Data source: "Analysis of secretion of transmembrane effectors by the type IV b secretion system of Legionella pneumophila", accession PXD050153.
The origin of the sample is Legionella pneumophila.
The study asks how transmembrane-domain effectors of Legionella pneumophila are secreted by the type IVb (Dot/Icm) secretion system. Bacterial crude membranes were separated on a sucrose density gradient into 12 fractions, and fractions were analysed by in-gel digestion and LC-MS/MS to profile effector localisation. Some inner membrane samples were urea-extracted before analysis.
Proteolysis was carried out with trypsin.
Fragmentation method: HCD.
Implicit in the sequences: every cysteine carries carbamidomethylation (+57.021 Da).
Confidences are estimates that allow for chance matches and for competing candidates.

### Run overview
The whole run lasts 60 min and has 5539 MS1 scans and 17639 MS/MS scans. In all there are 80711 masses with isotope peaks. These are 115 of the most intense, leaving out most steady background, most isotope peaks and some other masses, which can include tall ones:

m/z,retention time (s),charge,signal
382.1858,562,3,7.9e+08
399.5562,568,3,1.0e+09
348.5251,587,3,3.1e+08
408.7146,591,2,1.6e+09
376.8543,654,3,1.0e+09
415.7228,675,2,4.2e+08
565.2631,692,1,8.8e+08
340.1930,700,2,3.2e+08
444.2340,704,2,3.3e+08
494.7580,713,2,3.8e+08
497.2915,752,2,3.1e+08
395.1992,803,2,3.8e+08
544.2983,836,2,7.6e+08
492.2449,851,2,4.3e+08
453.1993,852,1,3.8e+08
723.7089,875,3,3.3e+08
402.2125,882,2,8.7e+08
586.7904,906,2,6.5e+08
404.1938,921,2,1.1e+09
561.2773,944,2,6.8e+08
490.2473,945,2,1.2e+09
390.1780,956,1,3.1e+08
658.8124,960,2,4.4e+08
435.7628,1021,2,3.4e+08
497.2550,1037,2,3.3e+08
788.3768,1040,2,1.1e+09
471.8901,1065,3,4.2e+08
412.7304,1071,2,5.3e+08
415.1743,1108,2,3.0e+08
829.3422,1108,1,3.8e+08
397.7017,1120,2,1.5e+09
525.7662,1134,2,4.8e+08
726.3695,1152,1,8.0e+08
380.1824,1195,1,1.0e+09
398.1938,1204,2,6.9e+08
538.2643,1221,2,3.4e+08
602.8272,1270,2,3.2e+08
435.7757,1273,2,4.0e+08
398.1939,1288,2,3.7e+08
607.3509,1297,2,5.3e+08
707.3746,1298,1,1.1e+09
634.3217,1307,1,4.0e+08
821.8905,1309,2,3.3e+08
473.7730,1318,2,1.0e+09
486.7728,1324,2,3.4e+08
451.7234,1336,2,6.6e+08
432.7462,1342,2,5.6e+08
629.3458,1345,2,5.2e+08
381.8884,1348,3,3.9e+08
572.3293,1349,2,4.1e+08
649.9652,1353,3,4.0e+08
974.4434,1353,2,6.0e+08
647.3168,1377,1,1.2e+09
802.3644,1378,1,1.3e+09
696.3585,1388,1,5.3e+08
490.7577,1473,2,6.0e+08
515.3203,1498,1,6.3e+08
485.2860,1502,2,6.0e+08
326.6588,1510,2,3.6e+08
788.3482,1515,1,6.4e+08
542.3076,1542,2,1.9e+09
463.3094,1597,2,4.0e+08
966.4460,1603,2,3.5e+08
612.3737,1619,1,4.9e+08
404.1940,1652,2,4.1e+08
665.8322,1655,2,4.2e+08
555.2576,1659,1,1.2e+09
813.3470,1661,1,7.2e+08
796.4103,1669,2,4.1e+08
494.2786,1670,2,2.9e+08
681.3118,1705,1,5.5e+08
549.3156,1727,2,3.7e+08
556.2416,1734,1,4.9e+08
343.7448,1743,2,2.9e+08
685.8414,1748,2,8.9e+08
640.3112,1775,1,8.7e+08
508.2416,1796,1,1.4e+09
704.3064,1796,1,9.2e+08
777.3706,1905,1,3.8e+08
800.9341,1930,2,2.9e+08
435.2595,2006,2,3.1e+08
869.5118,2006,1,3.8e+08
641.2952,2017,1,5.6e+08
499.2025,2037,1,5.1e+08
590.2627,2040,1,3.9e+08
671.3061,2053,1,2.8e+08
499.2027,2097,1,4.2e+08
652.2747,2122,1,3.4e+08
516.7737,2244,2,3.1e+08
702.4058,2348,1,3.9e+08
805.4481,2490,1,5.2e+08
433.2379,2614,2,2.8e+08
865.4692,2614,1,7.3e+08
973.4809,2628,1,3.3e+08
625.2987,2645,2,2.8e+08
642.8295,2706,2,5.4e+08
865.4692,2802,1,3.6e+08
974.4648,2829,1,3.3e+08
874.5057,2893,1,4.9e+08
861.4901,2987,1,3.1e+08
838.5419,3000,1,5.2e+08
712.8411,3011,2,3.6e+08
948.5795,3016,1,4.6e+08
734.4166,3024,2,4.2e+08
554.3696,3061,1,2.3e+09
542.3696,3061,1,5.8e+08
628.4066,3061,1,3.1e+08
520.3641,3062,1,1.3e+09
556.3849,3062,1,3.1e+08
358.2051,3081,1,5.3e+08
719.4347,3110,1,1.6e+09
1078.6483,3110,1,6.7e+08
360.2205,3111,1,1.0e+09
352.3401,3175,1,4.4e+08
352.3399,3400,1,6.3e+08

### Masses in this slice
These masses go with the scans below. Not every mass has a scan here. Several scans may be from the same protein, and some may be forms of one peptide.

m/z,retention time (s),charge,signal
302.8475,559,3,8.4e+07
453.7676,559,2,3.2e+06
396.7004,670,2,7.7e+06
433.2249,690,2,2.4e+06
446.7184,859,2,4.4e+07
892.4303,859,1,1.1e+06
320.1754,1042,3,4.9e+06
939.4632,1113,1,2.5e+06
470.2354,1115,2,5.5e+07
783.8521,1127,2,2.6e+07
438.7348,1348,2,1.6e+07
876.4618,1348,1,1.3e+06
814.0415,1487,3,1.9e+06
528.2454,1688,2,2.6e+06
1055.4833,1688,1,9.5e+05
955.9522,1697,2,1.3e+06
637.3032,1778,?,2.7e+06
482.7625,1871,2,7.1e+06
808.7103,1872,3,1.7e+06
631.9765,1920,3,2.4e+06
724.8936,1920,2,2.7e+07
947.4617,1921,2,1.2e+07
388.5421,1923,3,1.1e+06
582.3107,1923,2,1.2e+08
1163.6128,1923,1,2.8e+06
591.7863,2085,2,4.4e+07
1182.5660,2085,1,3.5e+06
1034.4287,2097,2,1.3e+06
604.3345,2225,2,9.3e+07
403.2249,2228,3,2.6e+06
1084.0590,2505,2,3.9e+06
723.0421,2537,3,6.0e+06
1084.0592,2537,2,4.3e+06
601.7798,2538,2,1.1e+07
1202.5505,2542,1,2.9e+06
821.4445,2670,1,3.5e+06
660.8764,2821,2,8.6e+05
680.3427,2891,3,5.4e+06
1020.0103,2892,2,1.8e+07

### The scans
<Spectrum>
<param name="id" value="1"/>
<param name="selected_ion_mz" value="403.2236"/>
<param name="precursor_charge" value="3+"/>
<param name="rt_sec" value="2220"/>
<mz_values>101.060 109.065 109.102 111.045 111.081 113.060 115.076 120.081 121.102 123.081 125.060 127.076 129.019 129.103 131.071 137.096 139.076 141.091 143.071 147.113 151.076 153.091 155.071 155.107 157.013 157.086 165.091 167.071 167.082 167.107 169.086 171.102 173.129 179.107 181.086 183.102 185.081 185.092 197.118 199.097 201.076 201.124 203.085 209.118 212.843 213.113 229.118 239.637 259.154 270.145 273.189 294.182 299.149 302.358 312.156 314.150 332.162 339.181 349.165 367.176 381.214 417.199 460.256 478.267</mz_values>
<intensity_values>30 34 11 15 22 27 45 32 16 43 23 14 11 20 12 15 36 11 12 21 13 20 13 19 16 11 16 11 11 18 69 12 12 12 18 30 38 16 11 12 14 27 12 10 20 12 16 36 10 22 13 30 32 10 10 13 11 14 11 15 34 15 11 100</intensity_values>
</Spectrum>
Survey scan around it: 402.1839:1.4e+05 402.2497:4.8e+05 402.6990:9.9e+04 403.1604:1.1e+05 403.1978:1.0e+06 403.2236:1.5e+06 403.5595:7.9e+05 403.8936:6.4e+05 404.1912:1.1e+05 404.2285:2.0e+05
Peak annotations: 147.113 is y1 | 294.182 is y2 | 381.214 is y3 | 478.267 is y4 | 239.637 is y4^2 | 417.199 is b4 | 129.103 is y1-18 | 460.256 is y4-18 | 270.145 is b3-18 | 314.150 is internal PSF-18 | 332.162 is internal PSF | 120.081 is imm F
Sequence: STVELSIPSFK - 0.95
Protein: DUF945 domain-containing protein (JBJ86_08235, A0AAN5T1A0)

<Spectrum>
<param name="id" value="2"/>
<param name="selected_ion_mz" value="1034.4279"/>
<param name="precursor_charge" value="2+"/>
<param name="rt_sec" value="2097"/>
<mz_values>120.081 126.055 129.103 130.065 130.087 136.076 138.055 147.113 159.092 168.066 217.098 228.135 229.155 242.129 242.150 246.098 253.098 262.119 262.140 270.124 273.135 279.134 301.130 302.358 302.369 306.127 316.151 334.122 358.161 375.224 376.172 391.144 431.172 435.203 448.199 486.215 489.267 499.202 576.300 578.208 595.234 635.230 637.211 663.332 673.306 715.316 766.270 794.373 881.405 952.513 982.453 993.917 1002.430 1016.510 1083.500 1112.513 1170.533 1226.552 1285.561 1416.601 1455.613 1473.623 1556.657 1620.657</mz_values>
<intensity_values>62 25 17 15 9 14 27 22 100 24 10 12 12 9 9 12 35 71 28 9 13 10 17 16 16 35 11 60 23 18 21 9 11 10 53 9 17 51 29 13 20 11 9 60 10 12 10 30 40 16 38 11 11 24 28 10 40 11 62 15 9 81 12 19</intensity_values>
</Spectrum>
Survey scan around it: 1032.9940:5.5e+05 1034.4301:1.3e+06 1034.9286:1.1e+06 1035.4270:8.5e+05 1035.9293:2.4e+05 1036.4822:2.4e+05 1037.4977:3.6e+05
Peak annotations: 147.113 is y1 | 262.140 is y2 | 375.224 is y3 | 489.267 is y4 | 576.300 is y5 | 663.332 is y6 | 794.373 is y7 | 881.405 is y8 | 982.453 is y9 | 1083.500 is y10 | 1170.533 is y11 | 1285.561 is y12 | 1416.601 is y13 | 1473.623 is y14 | 1620.657 is y15 | 262.119 is b2 | 448.199 is b3 | 595.234 is b4 | 129.103 is y1-18 | 130.087 is y1-17 | 1455.613 is y14-18 | 1556.657 is y15-64 | 431.172 is b3-17 | 578.208 is b4-17 | 635.230 is b5-17 | 766.270 is b6-17 | 1002.430 is p-64^2 | 228.135 is internal NL | 273.135 is internal NW-28 | 301.130 is internal NW | 306.127 is internal WM(+15.99)-28 | 334.122 is internal WM(+15.99) | 391.144 is internal WM(+15.99)G | 120.081 is imm F | 159.092 is imm W
Sequence: FNWM(+15.99)GMDSTTSMSSNLDK - 0.99
Protein: DUF945 domain-containing protein (JBJ86_08235, A0AAN5T1A0)

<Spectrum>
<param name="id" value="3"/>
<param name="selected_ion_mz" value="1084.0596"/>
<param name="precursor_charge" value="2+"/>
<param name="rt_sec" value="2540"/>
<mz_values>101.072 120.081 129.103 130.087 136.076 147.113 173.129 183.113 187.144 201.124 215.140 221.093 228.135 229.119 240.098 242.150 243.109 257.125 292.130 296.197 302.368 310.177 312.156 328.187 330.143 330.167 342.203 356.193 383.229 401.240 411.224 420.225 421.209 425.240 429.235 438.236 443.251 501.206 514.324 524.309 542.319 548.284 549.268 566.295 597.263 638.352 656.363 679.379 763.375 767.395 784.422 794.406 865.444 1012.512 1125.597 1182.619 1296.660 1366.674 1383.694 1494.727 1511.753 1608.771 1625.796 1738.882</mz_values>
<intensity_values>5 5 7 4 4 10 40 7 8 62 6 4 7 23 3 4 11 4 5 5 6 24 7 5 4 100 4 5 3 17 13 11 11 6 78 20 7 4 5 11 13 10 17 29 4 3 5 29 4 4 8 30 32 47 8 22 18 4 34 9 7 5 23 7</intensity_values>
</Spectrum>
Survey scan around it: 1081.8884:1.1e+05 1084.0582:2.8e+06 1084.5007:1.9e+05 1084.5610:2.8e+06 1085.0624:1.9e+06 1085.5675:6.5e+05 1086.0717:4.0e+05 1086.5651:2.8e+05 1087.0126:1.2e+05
Peak annotations: 147.113 is y1 | 310.177 is y2 | 438.236 is y3 | 566.295 is y4 | 679.379 is y5 | 794.406 is y6 | 865.444 is y7 | 1012.512 is y8 | 1125.597 is y9 | 1182.619 is y10 | 1296.660 is y11 | 1383.694 is y12 | 1511.753 is y13 | 1625.796 is y14 | 1738.882 is y15 | 201.124 is b2 | 330.167 is b3 | 429.235 is b4 | 542.319 is b5 | 656.363 is b6 | 784.422 is b7 | 129.103 is y1-18 | 130.087 is y1-17 | 420.225 is y3-18 | 421.209 is y3-17 | 548.284 is y4-18 | 549.268 is y4-17 | 1366.674 is y12-17 | 1494.727 is y13-17 | 1608.771 is y14-17 | 183.113 is b2-18 | 312.156 is b3-18 | 411.224 is b4-18 | 524.309 is b5-18 | 638.352 is b6-18 | 767.395 is b7-17 | 173.129 is a2 | 401.240 is a4 | 514.324 is a5 | 228.135 is internal IN | 229.119 is internal VE | 242.150 is internal IQ | 243.109 is internal NQ | 257.125 is internal QQ | 292.130 is internal QY | 328.187 is internal VEV | 330.143 is internal NQS | 342.203 is internal EVI | 356.193 is internal INQ | 101.072 is imm Q | 120.081 is imm F | 136.076 is imm Y
Sequence: TVEVINQSNGLFADIQQYK - 0.99
Protein: DUF945 domain-containing protein (JBJ86_08235, A0AAN5T1A0)

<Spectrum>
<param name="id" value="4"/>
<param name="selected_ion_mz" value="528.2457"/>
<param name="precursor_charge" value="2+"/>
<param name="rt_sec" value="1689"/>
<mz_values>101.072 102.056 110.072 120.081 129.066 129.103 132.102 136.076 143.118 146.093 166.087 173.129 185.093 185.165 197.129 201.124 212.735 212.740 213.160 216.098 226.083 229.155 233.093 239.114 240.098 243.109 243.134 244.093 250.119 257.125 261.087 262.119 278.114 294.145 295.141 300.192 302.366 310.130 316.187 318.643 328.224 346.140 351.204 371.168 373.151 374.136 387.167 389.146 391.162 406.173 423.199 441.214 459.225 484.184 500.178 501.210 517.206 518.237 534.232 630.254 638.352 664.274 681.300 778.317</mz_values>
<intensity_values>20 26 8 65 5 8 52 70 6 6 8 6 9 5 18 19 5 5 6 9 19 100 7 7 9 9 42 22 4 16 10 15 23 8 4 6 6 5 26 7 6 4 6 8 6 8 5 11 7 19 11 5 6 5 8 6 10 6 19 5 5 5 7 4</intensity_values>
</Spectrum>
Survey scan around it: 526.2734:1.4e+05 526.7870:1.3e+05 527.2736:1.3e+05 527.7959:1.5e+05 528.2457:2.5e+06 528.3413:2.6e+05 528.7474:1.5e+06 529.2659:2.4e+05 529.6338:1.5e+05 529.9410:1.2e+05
Peak annotations: 132.102 is y1 | 278.114 is b2 | 406.173 is b3 | 534.232 is b4 | 681.300 is b5 | 243.134 is y2-18 | 261.087 is b2-17 | 389.146 is b3-17 | 517.206 is b4-17 | 664.274 is b5-17 | 778.317 is b6-17 | 250.119 is a2 | 371.168 is internal NQQ | 373.151 is internal FNE-18 | 391.162 is internal FNE | 518.237 is internal NQQF | 101.072 is imm Q | 102.056 is imm E | 120.081 is imm F | 136.076 is imm Y
Sequence: YNQQFNEL - 0.98
Protein: DUF945 domain-containing protein (JBJ86_08235, A0AAN5T1A0)

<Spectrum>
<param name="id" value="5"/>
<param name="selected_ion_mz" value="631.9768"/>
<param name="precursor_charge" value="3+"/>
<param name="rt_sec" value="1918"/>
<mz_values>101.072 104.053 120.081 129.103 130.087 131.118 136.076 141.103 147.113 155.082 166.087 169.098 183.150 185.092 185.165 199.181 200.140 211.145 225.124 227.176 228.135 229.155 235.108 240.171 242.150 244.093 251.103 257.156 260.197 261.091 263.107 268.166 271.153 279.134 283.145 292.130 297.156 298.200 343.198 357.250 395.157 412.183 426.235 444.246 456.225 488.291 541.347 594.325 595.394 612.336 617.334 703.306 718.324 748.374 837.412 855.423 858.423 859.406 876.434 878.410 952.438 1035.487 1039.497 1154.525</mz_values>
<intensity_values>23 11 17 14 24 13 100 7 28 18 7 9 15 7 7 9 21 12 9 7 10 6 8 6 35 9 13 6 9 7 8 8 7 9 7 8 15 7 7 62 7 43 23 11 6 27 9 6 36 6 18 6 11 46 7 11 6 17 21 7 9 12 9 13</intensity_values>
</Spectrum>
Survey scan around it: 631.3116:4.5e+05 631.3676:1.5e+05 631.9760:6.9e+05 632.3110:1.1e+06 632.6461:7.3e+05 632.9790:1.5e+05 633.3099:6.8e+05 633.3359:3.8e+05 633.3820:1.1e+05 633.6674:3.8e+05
Peak annotations: 147.113 is y1 | 260.197 is y2 | 357.250 is y3 | 488.291 is y4 | 617.334 is y5 | 748.374 is y6 | 876.434 is y7 | 1039.497 is y8 | 1154.525 is y9 | 242.150 is b2 | 343.198 is b3 | 444.246 is b4 | 612.336 is b6 | 855.423 is b8 | 129.103 is y1-18 | 130.087 is y1-17 | 858.423 is y7-18 | 859.406 is y7-17 | 225.124 is b2-17 | 426.235 is b4-18 | 594.325 is b6-18 | 837.412 is b8-18 | 141.103 is internal PA-28 | 169.098 is internal PA | 183.150 is internal PI-28 | 211.145 is internal PI | 244.093 is internal QD | 261.091 is internal ME | 292.130 is internal YQ | 297.156 is internal PAQ | 412.183 is internal PAQD | 703.306 is internal PAQDYQ | 101.072 is imm Q | 104.053 is imm M | 136.076 is imm Y
Sequence: LQTTPAQDYQMEMPIK - 0.99
Protein: DUF945 domain-containing protein (JBJ86_08235, A0AAN5T1A0)

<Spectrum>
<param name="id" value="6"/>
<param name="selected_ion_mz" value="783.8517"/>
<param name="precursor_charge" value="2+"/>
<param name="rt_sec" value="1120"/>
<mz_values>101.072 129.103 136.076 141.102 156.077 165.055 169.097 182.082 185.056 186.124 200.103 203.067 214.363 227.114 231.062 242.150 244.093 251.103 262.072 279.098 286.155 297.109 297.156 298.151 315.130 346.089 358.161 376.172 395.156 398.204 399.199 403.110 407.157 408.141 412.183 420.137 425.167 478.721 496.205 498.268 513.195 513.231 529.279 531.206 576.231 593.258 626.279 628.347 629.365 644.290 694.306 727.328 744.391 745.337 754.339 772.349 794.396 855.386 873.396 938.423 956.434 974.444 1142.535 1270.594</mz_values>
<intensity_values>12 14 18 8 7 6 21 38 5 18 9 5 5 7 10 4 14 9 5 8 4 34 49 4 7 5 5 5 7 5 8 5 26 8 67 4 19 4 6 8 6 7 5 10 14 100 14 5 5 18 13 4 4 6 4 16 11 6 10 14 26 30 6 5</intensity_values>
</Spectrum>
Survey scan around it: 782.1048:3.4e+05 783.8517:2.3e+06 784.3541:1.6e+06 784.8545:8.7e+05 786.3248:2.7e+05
Peak annotations: 182.082 is y1 | 297.109 is y2 | 425.167 is y3 | 496.205 is y4 | 593.258 is y5 | 694.306 is y6 | 231.062 is b2 | 346.089 is b3 | 403.110 is b4 | 531.206 is b5 | 644.290 is b6 | 772.349 is b7 | 873.396 is b8 | 974.444 is b9 | 1142.535 is b11 | 1270.594 is b12 | 279.098 is y2-18 | 407.157 is y3-18 | 408.141 is y3-17 | 576.231 is y5-17 | 513.195 is b5-18 | 626.279 is b6-18 | 754.339 is b7-18 | 855.386 is b8-18 | 956.434 is b9-18 | 478.721 is b9-18^2 | 203.067 is a2 | 141.102 is internal PA-28 | 169.097 is internal PA | 186.124 is internal GK | 200.103 is internal AQ | 242.150 is internal LQ | 244.093 is internal QD | 297.156 is internal PAQ | 315.130 is internal AQD | 398.204 is internal TPAQ | 412.183 is internal PAQD | 101.072 is imm Q | 136.076 is imm Y
Sequence: DDDGKLQTTPAQDY - 0.99
Protein: DUF945 domain-containing protein (JBJ86_08235, A0AAN5T1A0)

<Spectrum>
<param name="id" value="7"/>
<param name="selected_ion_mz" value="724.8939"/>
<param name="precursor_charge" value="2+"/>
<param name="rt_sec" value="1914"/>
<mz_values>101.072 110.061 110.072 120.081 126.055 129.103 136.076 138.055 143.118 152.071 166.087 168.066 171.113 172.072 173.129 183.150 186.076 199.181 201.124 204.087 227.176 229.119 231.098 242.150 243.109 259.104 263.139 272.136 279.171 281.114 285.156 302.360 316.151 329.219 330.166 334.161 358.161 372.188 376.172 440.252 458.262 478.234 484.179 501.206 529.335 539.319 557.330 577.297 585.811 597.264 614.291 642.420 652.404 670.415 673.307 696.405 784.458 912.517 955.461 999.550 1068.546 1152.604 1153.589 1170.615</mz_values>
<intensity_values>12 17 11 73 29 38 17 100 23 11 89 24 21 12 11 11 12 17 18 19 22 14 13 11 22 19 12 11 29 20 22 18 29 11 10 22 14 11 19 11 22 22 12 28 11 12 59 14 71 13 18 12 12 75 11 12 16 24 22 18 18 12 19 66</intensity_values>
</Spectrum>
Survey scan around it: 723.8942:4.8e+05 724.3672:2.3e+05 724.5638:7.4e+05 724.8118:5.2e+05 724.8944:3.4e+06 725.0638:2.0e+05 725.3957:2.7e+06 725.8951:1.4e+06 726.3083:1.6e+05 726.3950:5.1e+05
Peak annotations: 166.087 is y1 | 279.171 is y2 | 329.219 is b3 | 458.262 is b4 | 557.330 is b5 | 670.415 is b6 | 784.458 is b7 | 912.517 is b8 | 999.550 is b9 | 1170.615 is b11 | 585.811 is b11^2 | 440.252 is b4-18 | 539.319 is b5-18 | 652.404 is b6-18 | 1152.604 is b11-18 | 1153.589 is b11-17 | 577.297 is b11-17^2 | 529.335 is a5 | 642.420 is a6 | 143.118 is internal GL-28 | 171.113 is internal GL | 172.072 is internal NG | 173.129 is internal TV-28 | 201.124 is internal TV | 229.119 is internal VE | 243.109 is internal NQ | 259.104 is internal SNG | 285.156 is internal NGL | 330.166 is internal TVE | 372.188 is internal SNGL | 101.072 is imm Q | 120.081 is imm F
Sequence: KTVEVINQSNGLF - 0.99
Protein: DUF945 domain-containing protein (JBJ86_08235, A0AAN5T1A0)

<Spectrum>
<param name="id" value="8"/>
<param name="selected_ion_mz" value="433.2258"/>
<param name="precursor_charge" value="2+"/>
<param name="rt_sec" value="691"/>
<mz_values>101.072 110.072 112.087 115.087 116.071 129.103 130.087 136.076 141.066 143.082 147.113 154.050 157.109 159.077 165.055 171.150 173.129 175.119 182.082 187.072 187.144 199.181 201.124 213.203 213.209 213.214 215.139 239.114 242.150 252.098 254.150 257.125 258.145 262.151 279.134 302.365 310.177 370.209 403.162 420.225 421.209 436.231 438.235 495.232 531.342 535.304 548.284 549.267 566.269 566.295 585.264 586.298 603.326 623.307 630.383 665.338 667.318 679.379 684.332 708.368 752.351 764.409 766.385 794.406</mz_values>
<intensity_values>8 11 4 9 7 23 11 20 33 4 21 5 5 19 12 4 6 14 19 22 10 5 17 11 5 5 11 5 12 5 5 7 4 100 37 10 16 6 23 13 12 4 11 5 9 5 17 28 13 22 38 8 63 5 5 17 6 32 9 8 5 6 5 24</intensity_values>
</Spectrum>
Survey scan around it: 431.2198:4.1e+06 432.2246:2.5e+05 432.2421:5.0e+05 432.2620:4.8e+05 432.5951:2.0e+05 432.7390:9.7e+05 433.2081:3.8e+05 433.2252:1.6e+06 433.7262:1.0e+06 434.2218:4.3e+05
Compared with scan 3, the neutral mass is about 1301.67 Da lighter. The peaks in common include scan 3's y1, y2, y3, y4, y5 and y6.
Peak annotations: 147.113 is y1 | 310.177 is y2 | 438.235 is y3 | 566.295 is y4 | 679.379 is y5 | 794.406 is y6 | 187.072 is b2 | 129.103 is y1-18 | 130.087 is y1-17 | 420.225 is y3-18 | 421.209 is y3-17 | 548.284 is y4-18 | 549.267 is y4-17 | 159.077 is a2 | 370.209 is internal IQQ | 101.072 is imm Q | 136.076 is imm Y
Sequence: ADIQQYK - 0.99
Protein: DUF945 domain-containing protein (JBJ86_08235, A0AAN5T1A0)

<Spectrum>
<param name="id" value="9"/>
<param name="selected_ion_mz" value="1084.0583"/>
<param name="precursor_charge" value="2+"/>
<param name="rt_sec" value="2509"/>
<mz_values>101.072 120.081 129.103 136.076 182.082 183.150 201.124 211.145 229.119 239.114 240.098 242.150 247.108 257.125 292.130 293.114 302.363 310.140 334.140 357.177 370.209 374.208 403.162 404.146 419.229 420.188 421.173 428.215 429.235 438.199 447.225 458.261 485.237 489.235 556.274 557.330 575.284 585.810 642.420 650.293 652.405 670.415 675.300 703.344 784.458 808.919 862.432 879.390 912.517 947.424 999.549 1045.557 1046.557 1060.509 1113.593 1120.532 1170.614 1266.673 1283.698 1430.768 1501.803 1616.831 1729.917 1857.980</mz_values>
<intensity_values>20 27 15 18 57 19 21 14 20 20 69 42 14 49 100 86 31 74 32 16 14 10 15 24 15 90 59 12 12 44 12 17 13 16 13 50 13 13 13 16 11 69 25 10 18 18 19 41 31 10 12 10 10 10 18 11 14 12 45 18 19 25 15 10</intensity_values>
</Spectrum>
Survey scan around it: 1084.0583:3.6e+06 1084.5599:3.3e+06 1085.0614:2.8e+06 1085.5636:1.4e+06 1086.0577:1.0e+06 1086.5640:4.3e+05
Compared with scan 7, the neutral mass is about 718.33 Da heavier. Recurring here: that scan's b4, b5, b6, b7, b8, b9, b11 and b11^2.
Peak annotations: 182.082 is y1 | 310.140 is y2 | 438.199 is y3 | 458.261 is b4 | 557.330 is b5 | 670.415 is b6 | 784.458 is b7 | 912.517 is b8 | 999.549 is b9 | 1113.593 is b10 | 1170.614 is b11 | 585.810 is b11^2 | 1283.698 is b12 | 1430.768 is b13 | 1501.803 is b14 | 1616.831 is b15 | 808.919 is b15^2 | 1729.917 is b16 | 1857.980 is b17 | 292.130 is y2-18 | 293.114 is y2-17 | 420.188 is y3-18 | 421.173 is y3-17 | 652.405 is b6-18 | 1266.673 is b12-17 | 642.420 is a6 | 201.124 is internal TV | 229.119 is internal VE | 242.150 is internal IQ | 257.125 is internal QQ | 334.140 is internal FAD | 357.177 is internal DIQ | 370.209 is internal IQQ | 428.215 is internal ADIQ | 429.235 is internal TVEV | 447.225 is internal LFAD | 485.237 is internal DIQQ | 101.072 is imm Q | 120.081 is imm F | 136.076 is imm Y
Sequence: KTVEVINQSNGLFADIQQY - 0.99
Protein: DUF945 domain-containing protein (JBJ86_08235, A0AAN5T1A0)

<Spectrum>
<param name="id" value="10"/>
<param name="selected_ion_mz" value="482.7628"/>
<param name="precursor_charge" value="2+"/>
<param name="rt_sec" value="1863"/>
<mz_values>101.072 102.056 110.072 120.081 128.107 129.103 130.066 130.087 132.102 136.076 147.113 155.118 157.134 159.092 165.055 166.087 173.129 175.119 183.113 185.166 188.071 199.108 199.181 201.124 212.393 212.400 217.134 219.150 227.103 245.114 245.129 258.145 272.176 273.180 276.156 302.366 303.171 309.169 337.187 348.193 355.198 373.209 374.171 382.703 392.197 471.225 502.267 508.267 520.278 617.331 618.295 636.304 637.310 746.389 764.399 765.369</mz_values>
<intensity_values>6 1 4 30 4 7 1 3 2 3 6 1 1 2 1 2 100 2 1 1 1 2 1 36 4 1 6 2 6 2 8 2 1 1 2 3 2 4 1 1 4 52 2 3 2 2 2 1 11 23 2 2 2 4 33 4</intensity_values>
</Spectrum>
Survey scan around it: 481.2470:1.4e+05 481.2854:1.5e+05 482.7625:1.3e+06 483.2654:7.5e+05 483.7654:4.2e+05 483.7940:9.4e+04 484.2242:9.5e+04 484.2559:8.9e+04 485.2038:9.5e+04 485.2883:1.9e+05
Peak annotations: 147.113 is y1 | 276.156 is y2 | 373.209 is y3 | 520.278 is y4 | 617.331 is y5 | 309.169 is y5^2 | 764.399 is y6 | 382.703 is y6^2 | 201.124 is b2 | 348.193 is b3 | 129.103 is y1-18 | 130.087 is y1-17 | 258.145 is y2-18 | 355.198 is y3-18 | 502.267 is y4-18 | 746.389 is y6-18 | 183.113 is b2-18 | 173.129 is a2 | 199.108 is internal PE-28 | 217.134 is internal FP-28 | 227.103 is internal PE | 245.129 is internal FP | 374.171 is internal FPE | 392.197 is internal FPF | 471.225 is internal PFPE | 102.056 is imm E | 120.081 is imm F
Sequence: TVFPFPEK - 0.99
Protein: DUF945 domain-containing protein (JBJ86_08235, A0AAN5T1A0)

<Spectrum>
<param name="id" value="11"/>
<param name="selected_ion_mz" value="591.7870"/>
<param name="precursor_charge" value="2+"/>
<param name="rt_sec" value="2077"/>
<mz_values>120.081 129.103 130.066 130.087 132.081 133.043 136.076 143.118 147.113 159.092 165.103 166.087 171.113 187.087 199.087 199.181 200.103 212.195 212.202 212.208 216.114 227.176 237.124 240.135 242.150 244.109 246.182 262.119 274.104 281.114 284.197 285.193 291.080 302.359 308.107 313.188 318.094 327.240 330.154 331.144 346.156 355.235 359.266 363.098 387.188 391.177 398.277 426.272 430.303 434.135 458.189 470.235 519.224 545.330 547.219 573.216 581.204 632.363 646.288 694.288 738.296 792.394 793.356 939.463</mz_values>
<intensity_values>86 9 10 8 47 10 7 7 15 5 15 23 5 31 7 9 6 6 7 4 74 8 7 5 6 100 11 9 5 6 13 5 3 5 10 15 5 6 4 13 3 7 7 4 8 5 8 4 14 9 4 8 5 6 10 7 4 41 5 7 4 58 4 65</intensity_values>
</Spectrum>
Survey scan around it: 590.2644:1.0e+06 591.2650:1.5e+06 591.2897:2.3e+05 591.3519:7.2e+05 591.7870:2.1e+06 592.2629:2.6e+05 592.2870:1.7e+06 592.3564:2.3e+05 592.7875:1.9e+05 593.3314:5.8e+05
Peak annotations: 147.113 is y1 | 246.182 is y2 | 359.266 is y3 | 430.303 is y4 | 545.330 is y5 | 632.363 is y6 | 792.394 is y7 | 939.463 is y8 | 470.235 is y8^2 | 244.109 is b2 | 391.177 is b3 | 129.103 is y1-18 | 130.087 is y1-17 | 216.114 is a2 | 274.104 is internal SDA | 284.197 is internal ALV | 308.107 is internal FC | 363.098 is internal CSD | 387.188 is internal SDAL | 434.135 is internal CSDA | 120.081 is imm F | 133.043 is imm C(cam) | 159.092 is imm W
Sequence: GWFCSDALVK - 0.99
Protein: DUF945 domain-containing protein (JBJ86_08235, A0AAN5T1A0)

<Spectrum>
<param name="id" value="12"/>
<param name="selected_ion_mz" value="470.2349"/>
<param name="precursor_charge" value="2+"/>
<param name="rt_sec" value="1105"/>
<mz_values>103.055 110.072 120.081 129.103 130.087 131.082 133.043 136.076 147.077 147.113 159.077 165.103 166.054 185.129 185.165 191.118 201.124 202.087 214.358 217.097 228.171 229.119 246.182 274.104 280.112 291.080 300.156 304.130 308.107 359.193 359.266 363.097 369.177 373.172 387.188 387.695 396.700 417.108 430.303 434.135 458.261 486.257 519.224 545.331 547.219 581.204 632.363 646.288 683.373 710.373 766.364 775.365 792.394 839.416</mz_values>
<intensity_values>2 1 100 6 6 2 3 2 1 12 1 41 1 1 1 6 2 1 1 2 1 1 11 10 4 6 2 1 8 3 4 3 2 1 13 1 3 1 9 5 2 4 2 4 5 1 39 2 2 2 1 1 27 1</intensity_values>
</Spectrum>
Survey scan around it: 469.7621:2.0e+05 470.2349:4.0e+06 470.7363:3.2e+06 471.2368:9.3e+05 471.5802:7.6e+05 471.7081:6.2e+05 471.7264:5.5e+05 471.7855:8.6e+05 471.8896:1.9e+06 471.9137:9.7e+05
Relative to scan 11, this peptide measures about 243.10 Da lighter. Shared peaks include scan 11's y1, y2, y3, y4, y5, y6 and y7.
Peak annotations: 147.113 is y1 | 246.182 is y2 | 359.266 is y3 | 430.303 is y4 | 545.331 is y5 | 632.363 is y6 | 792.394 is y7 | 396.700 is y7^2 | 308.107 is b2 | 581.204 is b5 | 129.103 is y1-18 | 130.087 is y1-17 | 228.171 is y2-18 | 775.365 is y7-17 | 387.695 is y7-18^2 | 280.112 is a2 | 185.129 is internal AL | 274.104 is internal SDA | 300.156 is internal DAL | 363.097 is internal CSD | 387.188 is internal SDAL | 434.135 is internal CSDA | 120.081 is imm F | 133.043 is imm C(cam)
Sequence: FCSDALVK - 0.99
Protein: DUF945 domain-containing protein (JBJ86_08235, A0AAN5T1A0)

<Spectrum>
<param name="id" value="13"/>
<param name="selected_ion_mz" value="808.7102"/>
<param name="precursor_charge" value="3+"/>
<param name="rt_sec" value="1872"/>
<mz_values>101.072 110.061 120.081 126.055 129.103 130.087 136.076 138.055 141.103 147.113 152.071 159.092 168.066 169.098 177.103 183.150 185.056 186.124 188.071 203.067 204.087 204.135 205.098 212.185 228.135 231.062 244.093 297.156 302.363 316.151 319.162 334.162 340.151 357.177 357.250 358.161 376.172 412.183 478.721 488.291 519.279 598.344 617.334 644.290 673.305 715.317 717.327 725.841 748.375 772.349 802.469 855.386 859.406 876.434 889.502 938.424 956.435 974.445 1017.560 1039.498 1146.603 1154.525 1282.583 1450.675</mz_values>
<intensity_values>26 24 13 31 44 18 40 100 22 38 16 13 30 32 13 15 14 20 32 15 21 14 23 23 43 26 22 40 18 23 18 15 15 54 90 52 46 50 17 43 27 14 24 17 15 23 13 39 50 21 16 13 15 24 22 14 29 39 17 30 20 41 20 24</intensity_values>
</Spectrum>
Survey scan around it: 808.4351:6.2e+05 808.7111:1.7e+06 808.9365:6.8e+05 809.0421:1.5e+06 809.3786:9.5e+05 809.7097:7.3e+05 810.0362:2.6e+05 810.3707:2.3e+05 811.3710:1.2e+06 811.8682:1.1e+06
Compared with scan 5, the neutral mass is about 530.20 Da heavier. Recurring here: scan 5's y1, y3, y4, y5, y6, y7, y8 and y9. Shifted by that mass: that scan's b2 to 772.349 (b7 here), b4 to 974.445 (b9 here).
Peak annotations: 147.113 is y1 | 357.250 is y3 | 488.291 is y4 | 617.334 is y5 | 748.375 is y6 | 876.434 is y7 | 1039.498 is y8 | 1154.525 is y9 | 1282.583 is y10 | 1450.675 is y12 | 725.841 is y12^2 | 231.062 is b2 | 644.290 is b6 | 772.349 is b7 | 974.445 is b9 | 129.103 is y1-18 | 130.087 is y1-17 | 859.406 is y7-17 | 717.327 is y12-17^2 | 855.386 is b8-18 | 956.435 is b9-18 | 478.721 is b9-18^2 | 203.067 is a2 | 297.156 is internal PAQ | 412.183 is internal PAQD | 101.072 is imm Q | 136.076 is imm Y
Sequence: DDDGKLQTTPAQDYQMEMPIK - 0.99
Protein: DUF945 domain-containing protein (JBJ86_08235, A0AAN5T1A0)

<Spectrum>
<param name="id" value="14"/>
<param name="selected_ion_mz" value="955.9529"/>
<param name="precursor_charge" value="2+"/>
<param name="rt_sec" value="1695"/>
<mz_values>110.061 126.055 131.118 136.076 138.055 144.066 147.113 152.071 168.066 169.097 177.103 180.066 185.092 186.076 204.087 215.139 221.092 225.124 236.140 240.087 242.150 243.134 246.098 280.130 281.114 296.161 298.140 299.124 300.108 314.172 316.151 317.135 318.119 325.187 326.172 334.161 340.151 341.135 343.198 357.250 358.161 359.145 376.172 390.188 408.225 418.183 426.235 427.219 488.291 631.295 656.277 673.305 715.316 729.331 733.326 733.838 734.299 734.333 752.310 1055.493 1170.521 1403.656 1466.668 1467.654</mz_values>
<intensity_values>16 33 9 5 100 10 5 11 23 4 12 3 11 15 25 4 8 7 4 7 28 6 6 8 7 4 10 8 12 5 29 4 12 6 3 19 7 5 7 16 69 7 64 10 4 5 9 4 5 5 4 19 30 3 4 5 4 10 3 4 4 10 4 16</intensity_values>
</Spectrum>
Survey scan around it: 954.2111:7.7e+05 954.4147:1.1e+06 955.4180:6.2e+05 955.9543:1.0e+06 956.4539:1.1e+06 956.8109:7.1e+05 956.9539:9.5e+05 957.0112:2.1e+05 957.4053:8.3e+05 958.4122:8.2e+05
Compared with scan 5, this peptide measures about 16.98 Da heavier. The peaks in common include scan 5's b2, b3, y1, y3 and y4.
Peak annotations: 147.113 is y1 | 357.250 is y3 | 488.291 is y4 | 1055.493 is y8 | 1170.521 is y9 | 1467.654 is y12 | 734.333 is y12^2 | 242.150 is b2 | 343.198 is b3 | 1403.656 is y12-64 | 225.124 is b2-17 | 325.187 is b3-18 | 326.172 is b3-17 | 426.235 is b4-18 | 427.219 is b4-17 | 136.076 is imm Y
Sequence: LQTTPAQ(+0.98)DYQM(+15.99)EMPIK - 0.85; alternatively LQTTPAQDYQM(+15.99)EMPIK at M+1 - 0.05
Protein: DUF945 domain-containing protein (JBJ86_08235, A0AAN5T1A0)

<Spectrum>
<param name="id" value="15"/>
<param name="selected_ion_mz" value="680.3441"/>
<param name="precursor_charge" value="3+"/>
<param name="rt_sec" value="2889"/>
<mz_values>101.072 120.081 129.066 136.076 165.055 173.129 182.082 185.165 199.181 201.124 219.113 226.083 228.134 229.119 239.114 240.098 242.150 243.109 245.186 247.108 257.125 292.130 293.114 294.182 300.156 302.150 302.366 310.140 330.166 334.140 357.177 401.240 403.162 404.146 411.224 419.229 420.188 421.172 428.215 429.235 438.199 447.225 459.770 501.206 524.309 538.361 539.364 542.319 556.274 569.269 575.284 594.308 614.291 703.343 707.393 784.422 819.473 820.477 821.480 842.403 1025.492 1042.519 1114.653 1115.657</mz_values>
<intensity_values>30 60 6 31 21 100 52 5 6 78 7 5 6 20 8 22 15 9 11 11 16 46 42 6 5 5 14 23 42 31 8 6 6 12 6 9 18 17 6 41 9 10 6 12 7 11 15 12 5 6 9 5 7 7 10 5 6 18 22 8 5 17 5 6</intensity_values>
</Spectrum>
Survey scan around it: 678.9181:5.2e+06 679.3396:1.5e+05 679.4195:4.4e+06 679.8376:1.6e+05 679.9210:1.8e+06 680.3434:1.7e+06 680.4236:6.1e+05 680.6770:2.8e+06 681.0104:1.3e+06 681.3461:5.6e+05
Compared with scan 9, this peptide measures about 128.09 Da lighter. The peaks in common include scan 9's y1, y2 and y3. Shifted by that mass: scan 9's b4 to 330.166 (b3 here), b5 to 429.235 (b4 here), b6 to 542.319 (b5 here), b8 to 784.422 (b7 here), b11 to 1042.519 (b10 here).
Peak annotations: 182.082 is y1 | 310.140 is y2 | 438.199 is y3 | 201.124 is b2 | 330.166 is b3 | 429.235 is b4 | 542.319 is b5 | 784.422 is b7 | 1042.519 is b10 | 292.130 is y2-18 | 293.114 is y2-17 | 420.188 is y3-18 | 421.172 is y3-17 | 411.224 is b4-18 | 524.309 is b5-18 | 1025.492 is b10-17 | 173.129 is a2 | 401.240 is a4 | 219.113 is internal FA | 228.134 is internal IN | 229.119 is internal VE | 242.150 is internal IQ | 243.109 is internal NQ | 257.125 is internal QQ | 300.156 is internal ADI | 334.140 is internal FAD | 357.177 is internal DIQ | 428.215 is internal ADIQ | 447.225 is internal LFAD | 101.072 is imm Q | 120.081 is imm F | 136.076 is imm Y
Sequence: TVEVINQSNGLFADIQQY - 0.99
Protein: DUF945 domain-containing protein (JBJ86_08235, A0AAN5T1A0)

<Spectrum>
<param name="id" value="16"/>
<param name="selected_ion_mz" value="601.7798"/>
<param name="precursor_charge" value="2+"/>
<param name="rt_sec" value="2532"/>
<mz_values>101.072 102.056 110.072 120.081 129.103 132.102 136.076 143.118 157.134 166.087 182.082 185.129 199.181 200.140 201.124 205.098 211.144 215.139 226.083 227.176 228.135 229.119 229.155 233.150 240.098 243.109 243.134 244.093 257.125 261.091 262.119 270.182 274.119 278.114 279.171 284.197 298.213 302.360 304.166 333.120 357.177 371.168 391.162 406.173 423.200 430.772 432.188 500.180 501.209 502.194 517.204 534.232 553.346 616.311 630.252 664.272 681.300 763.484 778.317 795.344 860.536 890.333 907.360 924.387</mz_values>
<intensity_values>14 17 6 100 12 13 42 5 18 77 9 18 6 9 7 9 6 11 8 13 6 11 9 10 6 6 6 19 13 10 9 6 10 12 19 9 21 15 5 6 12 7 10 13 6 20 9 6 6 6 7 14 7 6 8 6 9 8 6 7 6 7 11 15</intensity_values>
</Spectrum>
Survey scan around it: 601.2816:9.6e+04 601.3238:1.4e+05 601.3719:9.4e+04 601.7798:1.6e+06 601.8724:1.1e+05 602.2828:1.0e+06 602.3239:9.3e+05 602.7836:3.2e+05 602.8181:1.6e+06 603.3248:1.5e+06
Against scan 4, the neutral mass is about 147.07 Da heavier. Shared peaks include scan 4's b2, b3, b4 and b5. Moved by the same mass: that scan's y1 to 279.171 (y2 here).
Peak annotations: 166.087 is y1 | 279.171 is y2 | 278.114 is b2 | 406.173 is b3 | 534.232 is b4 | 681.300 is b5 | 795.344 is b6 | 924.387 is b7 | 517.204 is b4-17 | 664.272 is b5-17 | 778.317 is b6-17 | 907.360 is b7-17 | 215.139 is internal EL-28 | 226.083 is internal NE-18 | 243.109 is internal NQ | 243.134 is internal EL | 244.093 is internal NE | 257.125 is internal QQ | 262.119 is internal FN | 357.177 is internal NEL | 371.168 is internal NQQ | 391.162 is internal FNE | 101.072 is imm Q | 102.056 is imm E | 120.081 is imm F | 136.076 is imm Y
Sequence: YNQQFNELF - 0.99
Protein: DUF945 domain-containing protein (JBJ86_08235, A0AAN5T1A0)

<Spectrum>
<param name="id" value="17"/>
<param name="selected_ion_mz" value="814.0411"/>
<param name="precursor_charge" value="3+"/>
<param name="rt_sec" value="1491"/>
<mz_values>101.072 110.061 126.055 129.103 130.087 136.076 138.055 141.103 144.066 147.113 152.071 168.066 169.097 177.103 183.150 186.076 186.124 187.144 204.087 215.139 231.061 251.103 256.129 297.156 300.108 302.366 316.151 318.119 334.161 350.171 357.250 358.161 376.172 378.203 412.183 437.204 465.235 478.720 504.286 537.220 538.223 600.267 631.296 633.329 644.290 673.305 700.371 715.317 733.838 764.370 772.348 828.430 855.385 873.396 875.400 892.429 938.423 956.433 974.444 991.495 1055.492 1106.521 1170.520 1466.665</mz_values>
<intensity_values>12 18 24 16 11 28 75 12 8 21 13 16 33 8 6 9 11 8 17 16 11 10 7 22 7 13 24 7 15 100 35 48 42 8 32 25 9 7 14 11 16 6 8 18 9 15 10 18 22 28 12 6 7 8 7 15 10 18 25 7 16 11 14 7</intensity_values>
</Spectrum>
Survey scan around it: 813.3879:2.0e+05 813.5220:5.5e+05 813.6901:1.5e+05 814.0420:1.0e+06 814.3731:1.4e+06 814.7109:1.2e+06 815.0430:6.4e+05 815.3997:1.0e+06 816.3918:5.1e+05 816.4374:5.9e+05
Compared with scan 13, this peptide measures about 15.99 Da heavier. The peaks in common include scan 13's b2, b6, b7, b9, y1 and y3. Shifted by that mass: scan 13's y4 to 504.286, y5 to 633.329, y6 to 764.370, y7 to 892.429, y8 to 1055.492.
Peak annotations: 147.113 is y1 | 357.250 is y3 | 504.286 is y4 | 633.329 is y5 | 764.370 is y6 | 892.429 is y7 | 1055.492 is y8 | 1170.520 is y9 | 1466.665 is y12 | 733.838 is y12^2 | 231.061 is b2 | 644.290 is b6 | 772.348 is b7 | 873.396 is b8 | 437.204 is b8^2 | 974.444 is b9 | 129.103 is y1-18 | 130.087 is y1-17 | 700.371 is y6-64 | 828.430 is y7-64 | 875.400 is y7-17 | 991.495 is y8-64 | 1106.521 is y9-64 | 855.385 is b8-18 | 956.433 is b9-18 | 478.720 is b9-18^2 | 297.156 is internal PAQ | 412.183 is internal PAQD | 101.072 is imm Q | 136.076 is imm Y
Sequence: DDDGKLQTTPAQDYQMEM(+15.99)PIK - 0.99
Protein: DUF945 domain-containing protein (JBJ86_08235, A0AAN5T1A0)

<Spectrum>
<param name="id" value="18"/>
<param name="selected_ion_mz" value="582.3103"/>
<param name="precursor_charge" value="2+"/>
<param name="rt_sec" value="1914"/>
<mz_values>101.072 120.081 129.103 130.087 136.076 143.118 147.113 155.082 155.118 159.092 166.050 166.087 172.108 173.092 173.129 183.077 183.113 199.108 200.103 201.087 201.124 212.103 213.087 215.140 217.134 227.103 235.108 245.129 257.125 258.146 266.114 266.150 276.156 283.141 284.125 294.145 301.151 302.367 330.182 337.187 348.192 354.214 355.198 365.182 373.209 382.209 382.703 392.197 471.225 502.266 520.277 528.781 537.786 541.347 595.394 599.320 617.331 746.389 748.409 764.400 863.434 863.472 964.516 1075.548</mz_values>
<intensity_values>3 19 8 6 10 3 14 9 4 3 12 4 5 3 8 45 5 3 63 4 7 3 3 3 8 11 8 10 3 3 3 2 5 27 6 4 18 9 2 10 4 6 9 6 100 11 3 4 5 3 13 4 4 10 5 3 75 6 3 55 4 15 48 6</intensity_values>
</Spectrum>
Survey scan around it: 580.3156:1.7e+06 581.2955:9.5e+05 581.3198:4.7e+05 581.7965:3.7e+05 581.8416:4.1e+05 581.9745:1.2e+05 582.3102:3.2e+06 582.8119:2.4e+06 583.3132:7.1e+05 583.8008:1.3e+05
Against scan 10, this peptide measures about 199.09 Da heavier. The peaks in common include that scan's y1, y2, y3, y4, y5, y6 and y6^2.
Peak annotations: 147.113 is y1 | 276.156 is y2 | 373.209 is y3 | 520.277 is y4 | 617.331 is y5 | 764.400 is y6 | 382.703 is y6^2 | 863.472 is y7 | 964.516 is y8 | 200.103 is b2 | 301.151 is b3 | 129.103 is y1-18 | 130.087 is y1-17 | 258.146 is y2-18 | 355.198 is y3-18 | 502.266 is y4-18 | 599.320 is y5-18 | 746.389 is y6-18 | 1075.548 is y9-17 | 537.786 is y9-18^2 | 183.077 is b2-17 | 283.141 is b3-18 | 284.125 is b3-17 | 382.209 is b4-18 | 172.108 is a2 | 173.129 is internal TV-28 | 183.113 is internal TV-18 | 199.108 is internal PE-28 | 201.124 is internal TV | 217.134 is internal FP-28 | 227.103 is internal PE | 245.129 is internal FP | 330.182 is internal TVF-18 | 348.192 is internal TVF | 392.197 is internal FPF | 471.225 is internal PFPE | 101.072 is imm Q | 120.081 is imm F
Sequence: AQTVFPFPEK - 0.99
Protein: DUF945 domain-containing protein (JBJ86_08235, A0AAN5T1A0)

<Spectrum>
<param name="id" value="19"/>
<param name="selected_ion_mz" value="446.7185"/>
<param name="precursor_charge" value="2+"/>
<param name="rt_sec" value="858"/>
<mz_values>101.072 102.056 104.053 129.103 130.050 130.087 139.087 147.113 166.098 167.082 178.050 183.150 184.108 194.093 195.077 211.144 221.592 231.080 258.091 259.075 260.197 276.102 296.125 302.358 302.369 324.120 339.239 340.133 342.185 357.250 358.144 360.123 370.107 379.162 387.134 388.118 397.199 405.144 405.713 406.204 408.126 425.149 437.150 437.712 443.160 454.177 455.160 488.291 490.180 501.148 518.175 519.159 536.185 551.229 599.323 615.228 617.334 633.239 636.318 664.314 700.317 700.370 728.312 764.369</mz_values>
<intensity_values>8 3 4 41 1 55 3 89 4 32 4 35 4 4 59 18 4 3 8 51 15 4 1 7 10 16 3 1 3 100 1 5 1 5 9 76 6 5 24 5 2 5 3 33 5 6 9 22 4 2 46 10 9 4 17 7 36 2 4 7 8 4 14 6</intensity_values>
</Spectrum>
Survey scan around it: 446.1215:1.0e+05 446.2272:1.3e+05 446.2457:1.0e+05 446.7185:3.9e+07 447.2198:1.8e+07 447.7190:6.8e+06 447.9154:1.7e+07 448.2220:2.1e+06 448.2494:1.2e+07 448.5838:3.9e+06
Compared with scan 17, the neutral mass is about 1547.68 Da lighter. The peaks in common include scan 17's y1, y3 and y6.
Peak annotations: 147.113 is y1 | 260.197 is y2 | 357.250 is y3 | 488.291 is y4 | 617.334 is y5 | 764.369 is y6 | 276.102 is b2 | 405.144 is b3 | 536.185 is b4 | 633.239 is b5 | 129.103 is y1-18 | 130.087 is y1-17 | 339.239 is y3-18 | 599.323 is y5-18 | 700.370 is y6-64 | 258.091 is b2-18 | 259.075 is b2-17 | 387.134 is b3-18 | 388.118 is b3-17 | 518.175 is b4-18 | 519.159 is b4-17 | 615.228 is b5-18 | 728.312 is b6-18 | 101.072 is a1 | 437.712 is p-18^2 | 183.150 is internal PI-28 | 211.144 is internal PI | 340.133 is internal EMP-18 | 342.185 is internal MPI | 358.144 is internal EMP | 408.126 is internal M(+15.99)EM | 102.056 is imm E | 104.053 is imm M
Sequence: QM(+15.99)EMPIK - 0.99
Protein: DUF945 domain-containing protein (JBJ86_08235, A0AAN5T1A0)

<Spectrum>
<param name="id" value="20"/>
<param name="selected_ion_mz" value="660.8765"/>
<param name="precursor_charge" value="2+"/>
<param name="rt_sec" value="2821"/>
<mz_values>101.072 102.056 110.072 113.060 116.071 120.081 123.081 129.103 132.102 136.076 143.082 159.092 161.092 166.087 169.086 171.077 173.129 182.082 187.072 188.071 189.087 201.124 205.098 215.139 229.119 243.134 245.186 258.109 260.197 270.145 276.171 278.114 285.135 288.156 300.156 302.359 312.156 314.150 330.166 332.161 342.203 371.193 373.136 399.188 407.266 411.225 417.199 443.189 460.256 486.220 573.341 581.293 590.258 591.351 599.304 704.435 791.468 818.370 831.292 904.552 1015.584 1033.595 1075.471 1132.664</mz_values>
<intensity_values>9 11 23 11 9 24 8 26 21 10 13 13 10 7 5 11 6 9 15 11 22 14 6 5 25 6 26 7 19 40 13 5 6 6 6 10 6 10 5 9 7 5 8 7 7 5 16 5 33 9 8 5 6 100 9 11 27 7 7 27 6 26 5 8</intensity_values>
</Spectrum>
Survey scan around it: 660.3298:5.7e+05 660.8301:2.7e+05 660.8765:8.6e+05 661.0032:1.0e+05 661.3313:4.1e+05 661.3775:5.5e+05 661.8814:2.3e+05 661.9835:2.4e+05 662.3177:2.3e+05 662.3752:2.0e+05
Relative to scan 1, the neutral mass is about 113.09 Da heavier. Recurring here: scan 1's b4. Shifted by that mass: scan 1's y1 to 260.197 (y2 here), y2 to 407.266 (y3 here), y4 to 591.351 (y5 here).
Peak annotations: 132.102 is y1 | 260.197 is y2 | 407.266 is y3 | 591.351 is y5 | 704.435 is y6 | 791.468 is y7 | 904.552 is y8 | 1033.595 is y9 | 1132.664 is y10 | 189.087 is b2 | 288.156 is b3 | 417.199 is b4 | 573.341 is y5-18 | 1015.584 is y9-18 | 171.077 is b2-18 | 270.145 is b3-18 | 399.188 is b4-18 | 599.304 is b6-18 | 161.092 is a2 | 173.129 is internal TV-28 | 201.124 is internal TV | 215.139 is internal EL-28 | 229.119 is internal VE | 243.134 is internal EL | 276.171 is internal FK | 312.156 is internal TVE-18 | 314.150 is internal PSF-18 | 330.166 is internal TVE | 332.161 is internal PSF | 342.203 is internal VEL | 460.256 is internal PSFK | 102.056 is imm E | 120.081 is imm F
Sequence: STVELSIPSFKL - 0.99
Protein: DUF945 domain-containing protein (JBJ86_08235, A0AAN5T1A0)

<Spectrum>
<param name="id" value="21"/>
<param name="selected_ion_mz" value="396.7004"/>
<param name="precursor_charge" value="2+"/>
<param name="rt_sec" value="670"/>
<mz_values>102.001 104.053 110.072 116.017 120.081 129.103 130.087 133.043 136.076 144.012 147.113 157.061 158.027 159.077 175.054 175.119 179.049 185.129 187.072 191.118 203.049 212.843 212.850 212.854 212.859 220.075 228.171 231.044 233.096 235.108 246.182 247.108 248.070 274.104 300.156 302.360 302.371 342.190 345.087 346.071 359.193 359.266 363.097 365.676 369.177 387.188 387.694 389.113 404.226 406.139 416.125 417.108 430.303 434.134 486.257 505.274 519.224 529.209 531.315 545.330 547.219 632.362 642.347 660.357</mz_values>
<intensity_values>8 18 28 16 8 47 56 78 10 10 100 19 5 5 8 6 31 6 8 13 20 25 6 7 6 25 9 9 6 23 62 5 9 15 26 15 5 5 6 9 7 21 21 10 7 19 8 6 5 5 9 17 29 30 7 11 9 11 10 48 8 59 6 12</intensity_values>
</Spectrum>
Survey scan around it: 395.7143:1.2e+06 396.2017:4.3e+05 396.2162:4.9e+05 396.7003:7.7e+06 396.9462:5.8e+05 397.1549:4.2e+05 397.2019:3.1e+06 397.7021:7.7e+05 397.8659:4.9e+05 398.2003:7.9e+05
Compared with scan 12, this peptide measures about 147.07 Da lighter. The peaks in common include that scan's y1, y2, y3, y4, y5 and y6. Moved by the same mass: that scan's b5 to 434.134 (b4 here).
Peak annotations: 147.113 is y1 | 246.182 is y2 | 359.266 is y3 | 430.303 is y4 | 545.330 is y5 | 632.362 is y6 | 248.070 is b2 | 363.097 is b3 | 434.134 is b4 | 547.219 is b5 | 129.103 is y1-18 | 130.087 is y1-17 | 228.171 is y2-18 | 345.087 is b3-18 | 416.125 is b4-18 | 529.209 is b5-18 | 133.043 is a1 | 220.075 is a2 | 406.139 is a4 | 519.224 is a5 | 387.694 is p-18^2 | 159.077 is internal DA-28 | 185.129 is internal AL | 187.072 is internal DA | 274.104 is internal SDA | 300.156 is internal DAL | 387.188 is internal SDAL
Sequence: CSDALVK - 0.99
Protein: DUF945 domain-containing protein (JBJ86_08235, A0AAN5T1A0)

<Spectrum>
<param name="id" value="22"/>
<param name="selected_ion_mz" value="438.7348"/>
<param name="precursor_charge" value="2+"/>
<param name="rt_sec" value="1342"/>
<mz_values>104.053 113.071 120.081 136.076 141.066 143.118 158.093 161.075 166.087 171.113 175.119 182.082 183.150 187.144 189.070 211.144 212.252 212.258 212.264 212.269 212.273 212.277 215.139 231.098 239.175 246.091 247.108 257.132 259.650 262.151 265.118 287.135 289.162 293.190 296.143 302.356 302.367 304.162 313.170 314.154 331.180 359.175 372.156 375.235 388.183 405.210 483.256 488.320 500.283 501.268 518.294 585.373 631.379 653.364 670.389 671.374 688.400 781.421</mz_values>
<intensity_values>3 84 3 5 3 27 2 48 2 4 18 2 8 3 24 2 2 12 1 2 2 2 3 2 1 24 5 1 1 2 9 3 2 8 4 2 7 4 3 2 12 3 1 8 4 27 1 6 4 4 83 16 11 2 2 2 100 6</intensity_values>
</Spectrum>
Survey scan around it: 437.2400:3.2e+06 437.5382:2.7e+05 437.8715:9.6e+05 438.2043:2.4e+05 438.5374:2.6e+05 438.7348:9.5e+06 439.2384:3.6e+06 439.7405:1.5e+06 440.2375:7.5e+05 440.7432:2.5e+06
Peak annotations: 175.119 is y1 | 304.162 is y2 | 405.210 is y3 | 518.294 is y4 | 259.650 is y4^2 | 631.379 is y5 | 688.400 is y6 | 189.070 is b2 | 246.091 is b3 | 359.175 is b4 | 158.093 is y1-17 | 287.135 is y2-17 | 388.183 is y3-17 | 500.283 is y4-18 | 501.268 is y4-17 | 670.389 is y6-18 | 671.374 is y6-17 | 161.075 is a2 | 331.180 is a4 | 143.118 is internal GI-28 | 171.113 is internal GI | 187.144 is internal LT-28 | 215.139 is internal LT | 231.098 is internal TE | 104.053 is imm M
Sequence: GMGILTER - 0.99
Protein: DUF945 domain-containing protein (JBJ86_08235, A0AAN5T1A0)

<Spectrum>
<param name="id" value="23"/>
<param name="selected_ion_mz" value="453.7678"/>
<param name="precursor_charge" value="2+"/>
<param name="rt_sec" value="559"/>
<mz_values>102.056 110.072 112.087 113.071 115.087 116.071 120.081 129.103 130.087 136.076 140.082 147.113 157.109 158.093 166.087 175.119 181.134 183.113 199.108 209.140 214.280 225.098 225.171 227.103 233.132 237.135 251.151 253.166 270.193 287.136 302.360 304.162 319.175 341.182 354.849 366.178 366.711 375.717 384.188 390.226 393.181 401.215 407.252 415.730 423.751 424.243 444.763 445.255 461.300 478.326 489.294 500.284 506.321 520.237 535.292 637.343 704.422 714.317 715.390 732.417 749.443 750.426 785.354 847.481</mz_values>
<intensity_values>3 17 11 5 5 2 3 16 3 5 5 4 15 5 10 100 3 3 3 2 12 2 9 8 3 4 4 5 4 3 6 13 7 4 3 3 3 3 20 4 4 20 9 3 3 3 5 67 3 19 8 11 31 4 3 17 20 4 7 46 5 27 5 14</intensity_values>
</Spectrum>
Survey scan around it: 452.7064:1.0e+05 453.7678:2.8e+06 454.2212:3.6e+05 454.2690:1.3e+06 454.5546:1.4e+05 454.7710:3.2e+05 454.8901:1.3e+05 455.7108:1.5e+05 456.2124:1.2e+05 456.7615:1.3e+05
Peak annotations: 175.119 is y1 | 304.162 is y2 | 401.215 is y3 | 500.284 is y4 | 637.343 is y5 | 319.175 is y5^2 | 750.426 is y6 | 375.717 is y6^2 | 270.193 is b2 | 407.252 is b3 | 506.321 is b4 | 732.417 is b6 | 366.711 is b6^2 | 157.109 is y1-18 | 158.093 is y1-17 | 287.136 is y2-17 | 384.188 is y3-17 | 253.166 is b2-17 | 390.226 is b3-17 | 489.294 is b4-17 | 715.390 is b6-17 | 478.326 is a4 | 704.422 is a6 | 444.763 is p-18^2 | 445.255 is p-17^2 | 199.108 is internal PE-28 | 209.140 is internal HV-28 | 227.103 is internal PE | 237.135 is internal HV | 251.151 is internal LH | 102.056 is imm E | 110.072 is imm H | 112.087 is imm R-17
Sequence: RLHVPER - 0.99
Protein: DUF945 domain-containing protein (JBJ86_08235, A0AAN5T1A0)

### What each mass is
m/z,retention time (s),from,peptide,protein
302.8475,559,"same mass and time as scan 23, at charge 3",RLHVPER,DUF945 domain-containing protein (A0AAN5T1A0)
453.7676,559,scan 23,RLHVPER,DUF945 domain-containing protein (A0AAN5T1A0)
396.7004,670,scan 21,CSDALVK,DUF945 domain-containing protein (A0AAN5T1A0)
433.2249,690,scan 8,ADIQQYK,DUF945 domain-containing protein (A0AAN5T1A0)
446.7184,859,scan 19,QM(+15.99)EMPIK,DUF945 domain-containing protein (A0AAN5T1A0)
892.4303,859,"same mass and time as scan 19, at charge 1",QM(+15.99)EMPIK,DUF945 domain-containing protein (A0AAN5T1A0)
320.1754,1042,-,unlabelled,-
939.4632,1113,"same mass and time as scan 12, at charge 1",FCSDALVK,DUF945 domain-containing protein (A0AAN5T1A0)
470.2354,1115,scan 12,FCSDALVK,DUF945 domain-containing protein (A0AAN5T1A0)
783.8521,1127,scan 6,DDDGKLQTTPAQDY,DUF945 domain-containing protein (A0AAN5T1A0)
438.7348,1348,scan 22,GMGILTER,DUF945 domain-containing protein (A0AAN5T1A0)
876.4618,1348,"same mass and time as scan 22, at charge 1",GMGILTER,DUF945 domain-containing protein (A0AAN5T1A0)
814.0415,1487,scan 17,DDDGKLQTTPAQDYQMEM(+15.99)PIK,DUF945 domain-containing protein (A0AAN5T1A0)
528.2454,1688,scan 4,YNQQFNEL,DUF945 domain-containing protein (A0AAN5T1A0)
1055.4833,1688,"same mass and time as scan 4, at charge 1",YNQQFNEL,DUF945 domain-containing protein (A0AAN5T1A0)
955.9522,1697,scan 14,LQTTPAQ(+0.98)DYQM(+15.99)EMPIK,DUF945 domain-containing protein (A0AAN5T1A0)
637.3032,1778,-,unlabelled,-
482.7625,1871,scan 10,TVFPFPEK,DUF945 domain-containing protein (A0AAN5T1A0)
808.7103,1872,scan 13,DDDGKLQTTPAQDYQMEMPIK,DUF945 domain-containing protein (A0AAN5T1A0)
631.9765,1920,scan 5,LQTTPAQDYQMEMPIK,DUF945 domain-containing protein (A0AAN5T1A0)
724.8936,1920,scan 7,KTVEVINQSNGLF,DUF945 domain-containing protein (A0AAN5T1A0)
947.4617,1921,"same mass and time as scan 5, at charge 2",LQTTPAQDYQMEMPIK,DUF945 domain-containing protein (A0AAN5T1A0)
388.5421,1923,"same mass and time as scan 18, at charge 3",AQTVFPFPEK,DUF945 domain-containing protein (A0AAN5T1A0)
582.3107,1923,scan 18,AQTVFPFPEK,DUF945 domain-containing protein (A0AAN5T1A0)
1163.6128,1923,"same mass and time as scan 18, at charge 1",AQTVFPFPEK,DUF945 domain-containing protein (A0AAN5T1A0)
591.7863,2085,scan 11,GWFCSDALVK,DUF945 domain-containing protein (A0AAN5T1A0)
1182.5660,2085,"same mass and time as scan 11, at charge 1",GWFCSDALVK,DUF945 domain-containing protein (A0AAN5T1A0)
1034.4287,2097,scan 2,FNWM(+15.99)GMDSTTSMSSNLDK,DUF945 domain-containing protein (A0AAN5T1A0)
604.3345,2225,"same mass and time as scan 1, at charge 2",STVELSIPSFK,DUF945 domain-containing protein (A0AAN5T1A0)
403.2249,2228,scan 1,STVELSIPSFK,DUF945 domain-containing protein (A0AAN5T1A0)
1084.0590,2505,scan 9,KTVEVINQSNGLFADIQQY,DUF945 domain-containing protein (A0AAN5T1A0)
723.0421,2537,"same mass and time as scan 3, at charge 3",TVEVINQSNGLFADIQQYK,DUF945 domain-containing protein (A0AAN5T1A0)
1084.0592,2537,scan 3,TVEVINQSNGLFADIQQYK,DUF945 domain-containing protein (A0AAN5T1A0)
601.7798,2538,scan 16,YNQQFNELF,DUF945 domain-containing protein (A0AAN5T1A0)
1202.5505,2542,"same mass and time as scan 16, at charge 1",YNQQFNELF,DUF945 domain-containing protein (A0AAN5T1A0)
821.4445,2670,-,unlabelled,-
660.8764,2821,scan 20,STVELSIPSFKL,DUF945 domain-containing protein (A0AAN5T1A0)
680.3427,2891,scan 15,TVEVINQSNGLFADIQQY,DUF945 domain-containing protein (A0AAN5T1A0)
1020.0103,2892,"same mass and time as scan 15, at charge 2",TVEVINQSNGLFADIQQY,DUF945 domain-containing protein (A0AAN5T1A0)

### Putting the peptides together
- Scans 1, 2, 3, 4, 5, 6, 7, 8, 9, 10, 11, 12, 13, 14, 15, 16, 17, 18, 19, 20, 21, 22 and 23: 21 peptides of DUF945 domain-containing protein (JBJ86_08235, A0AAN5T1A0). These scans cover residues 30-37, 41-60, 62-71, 73-79, 83-103, 123-141, 162-173 and 182-199 of its 494 residues.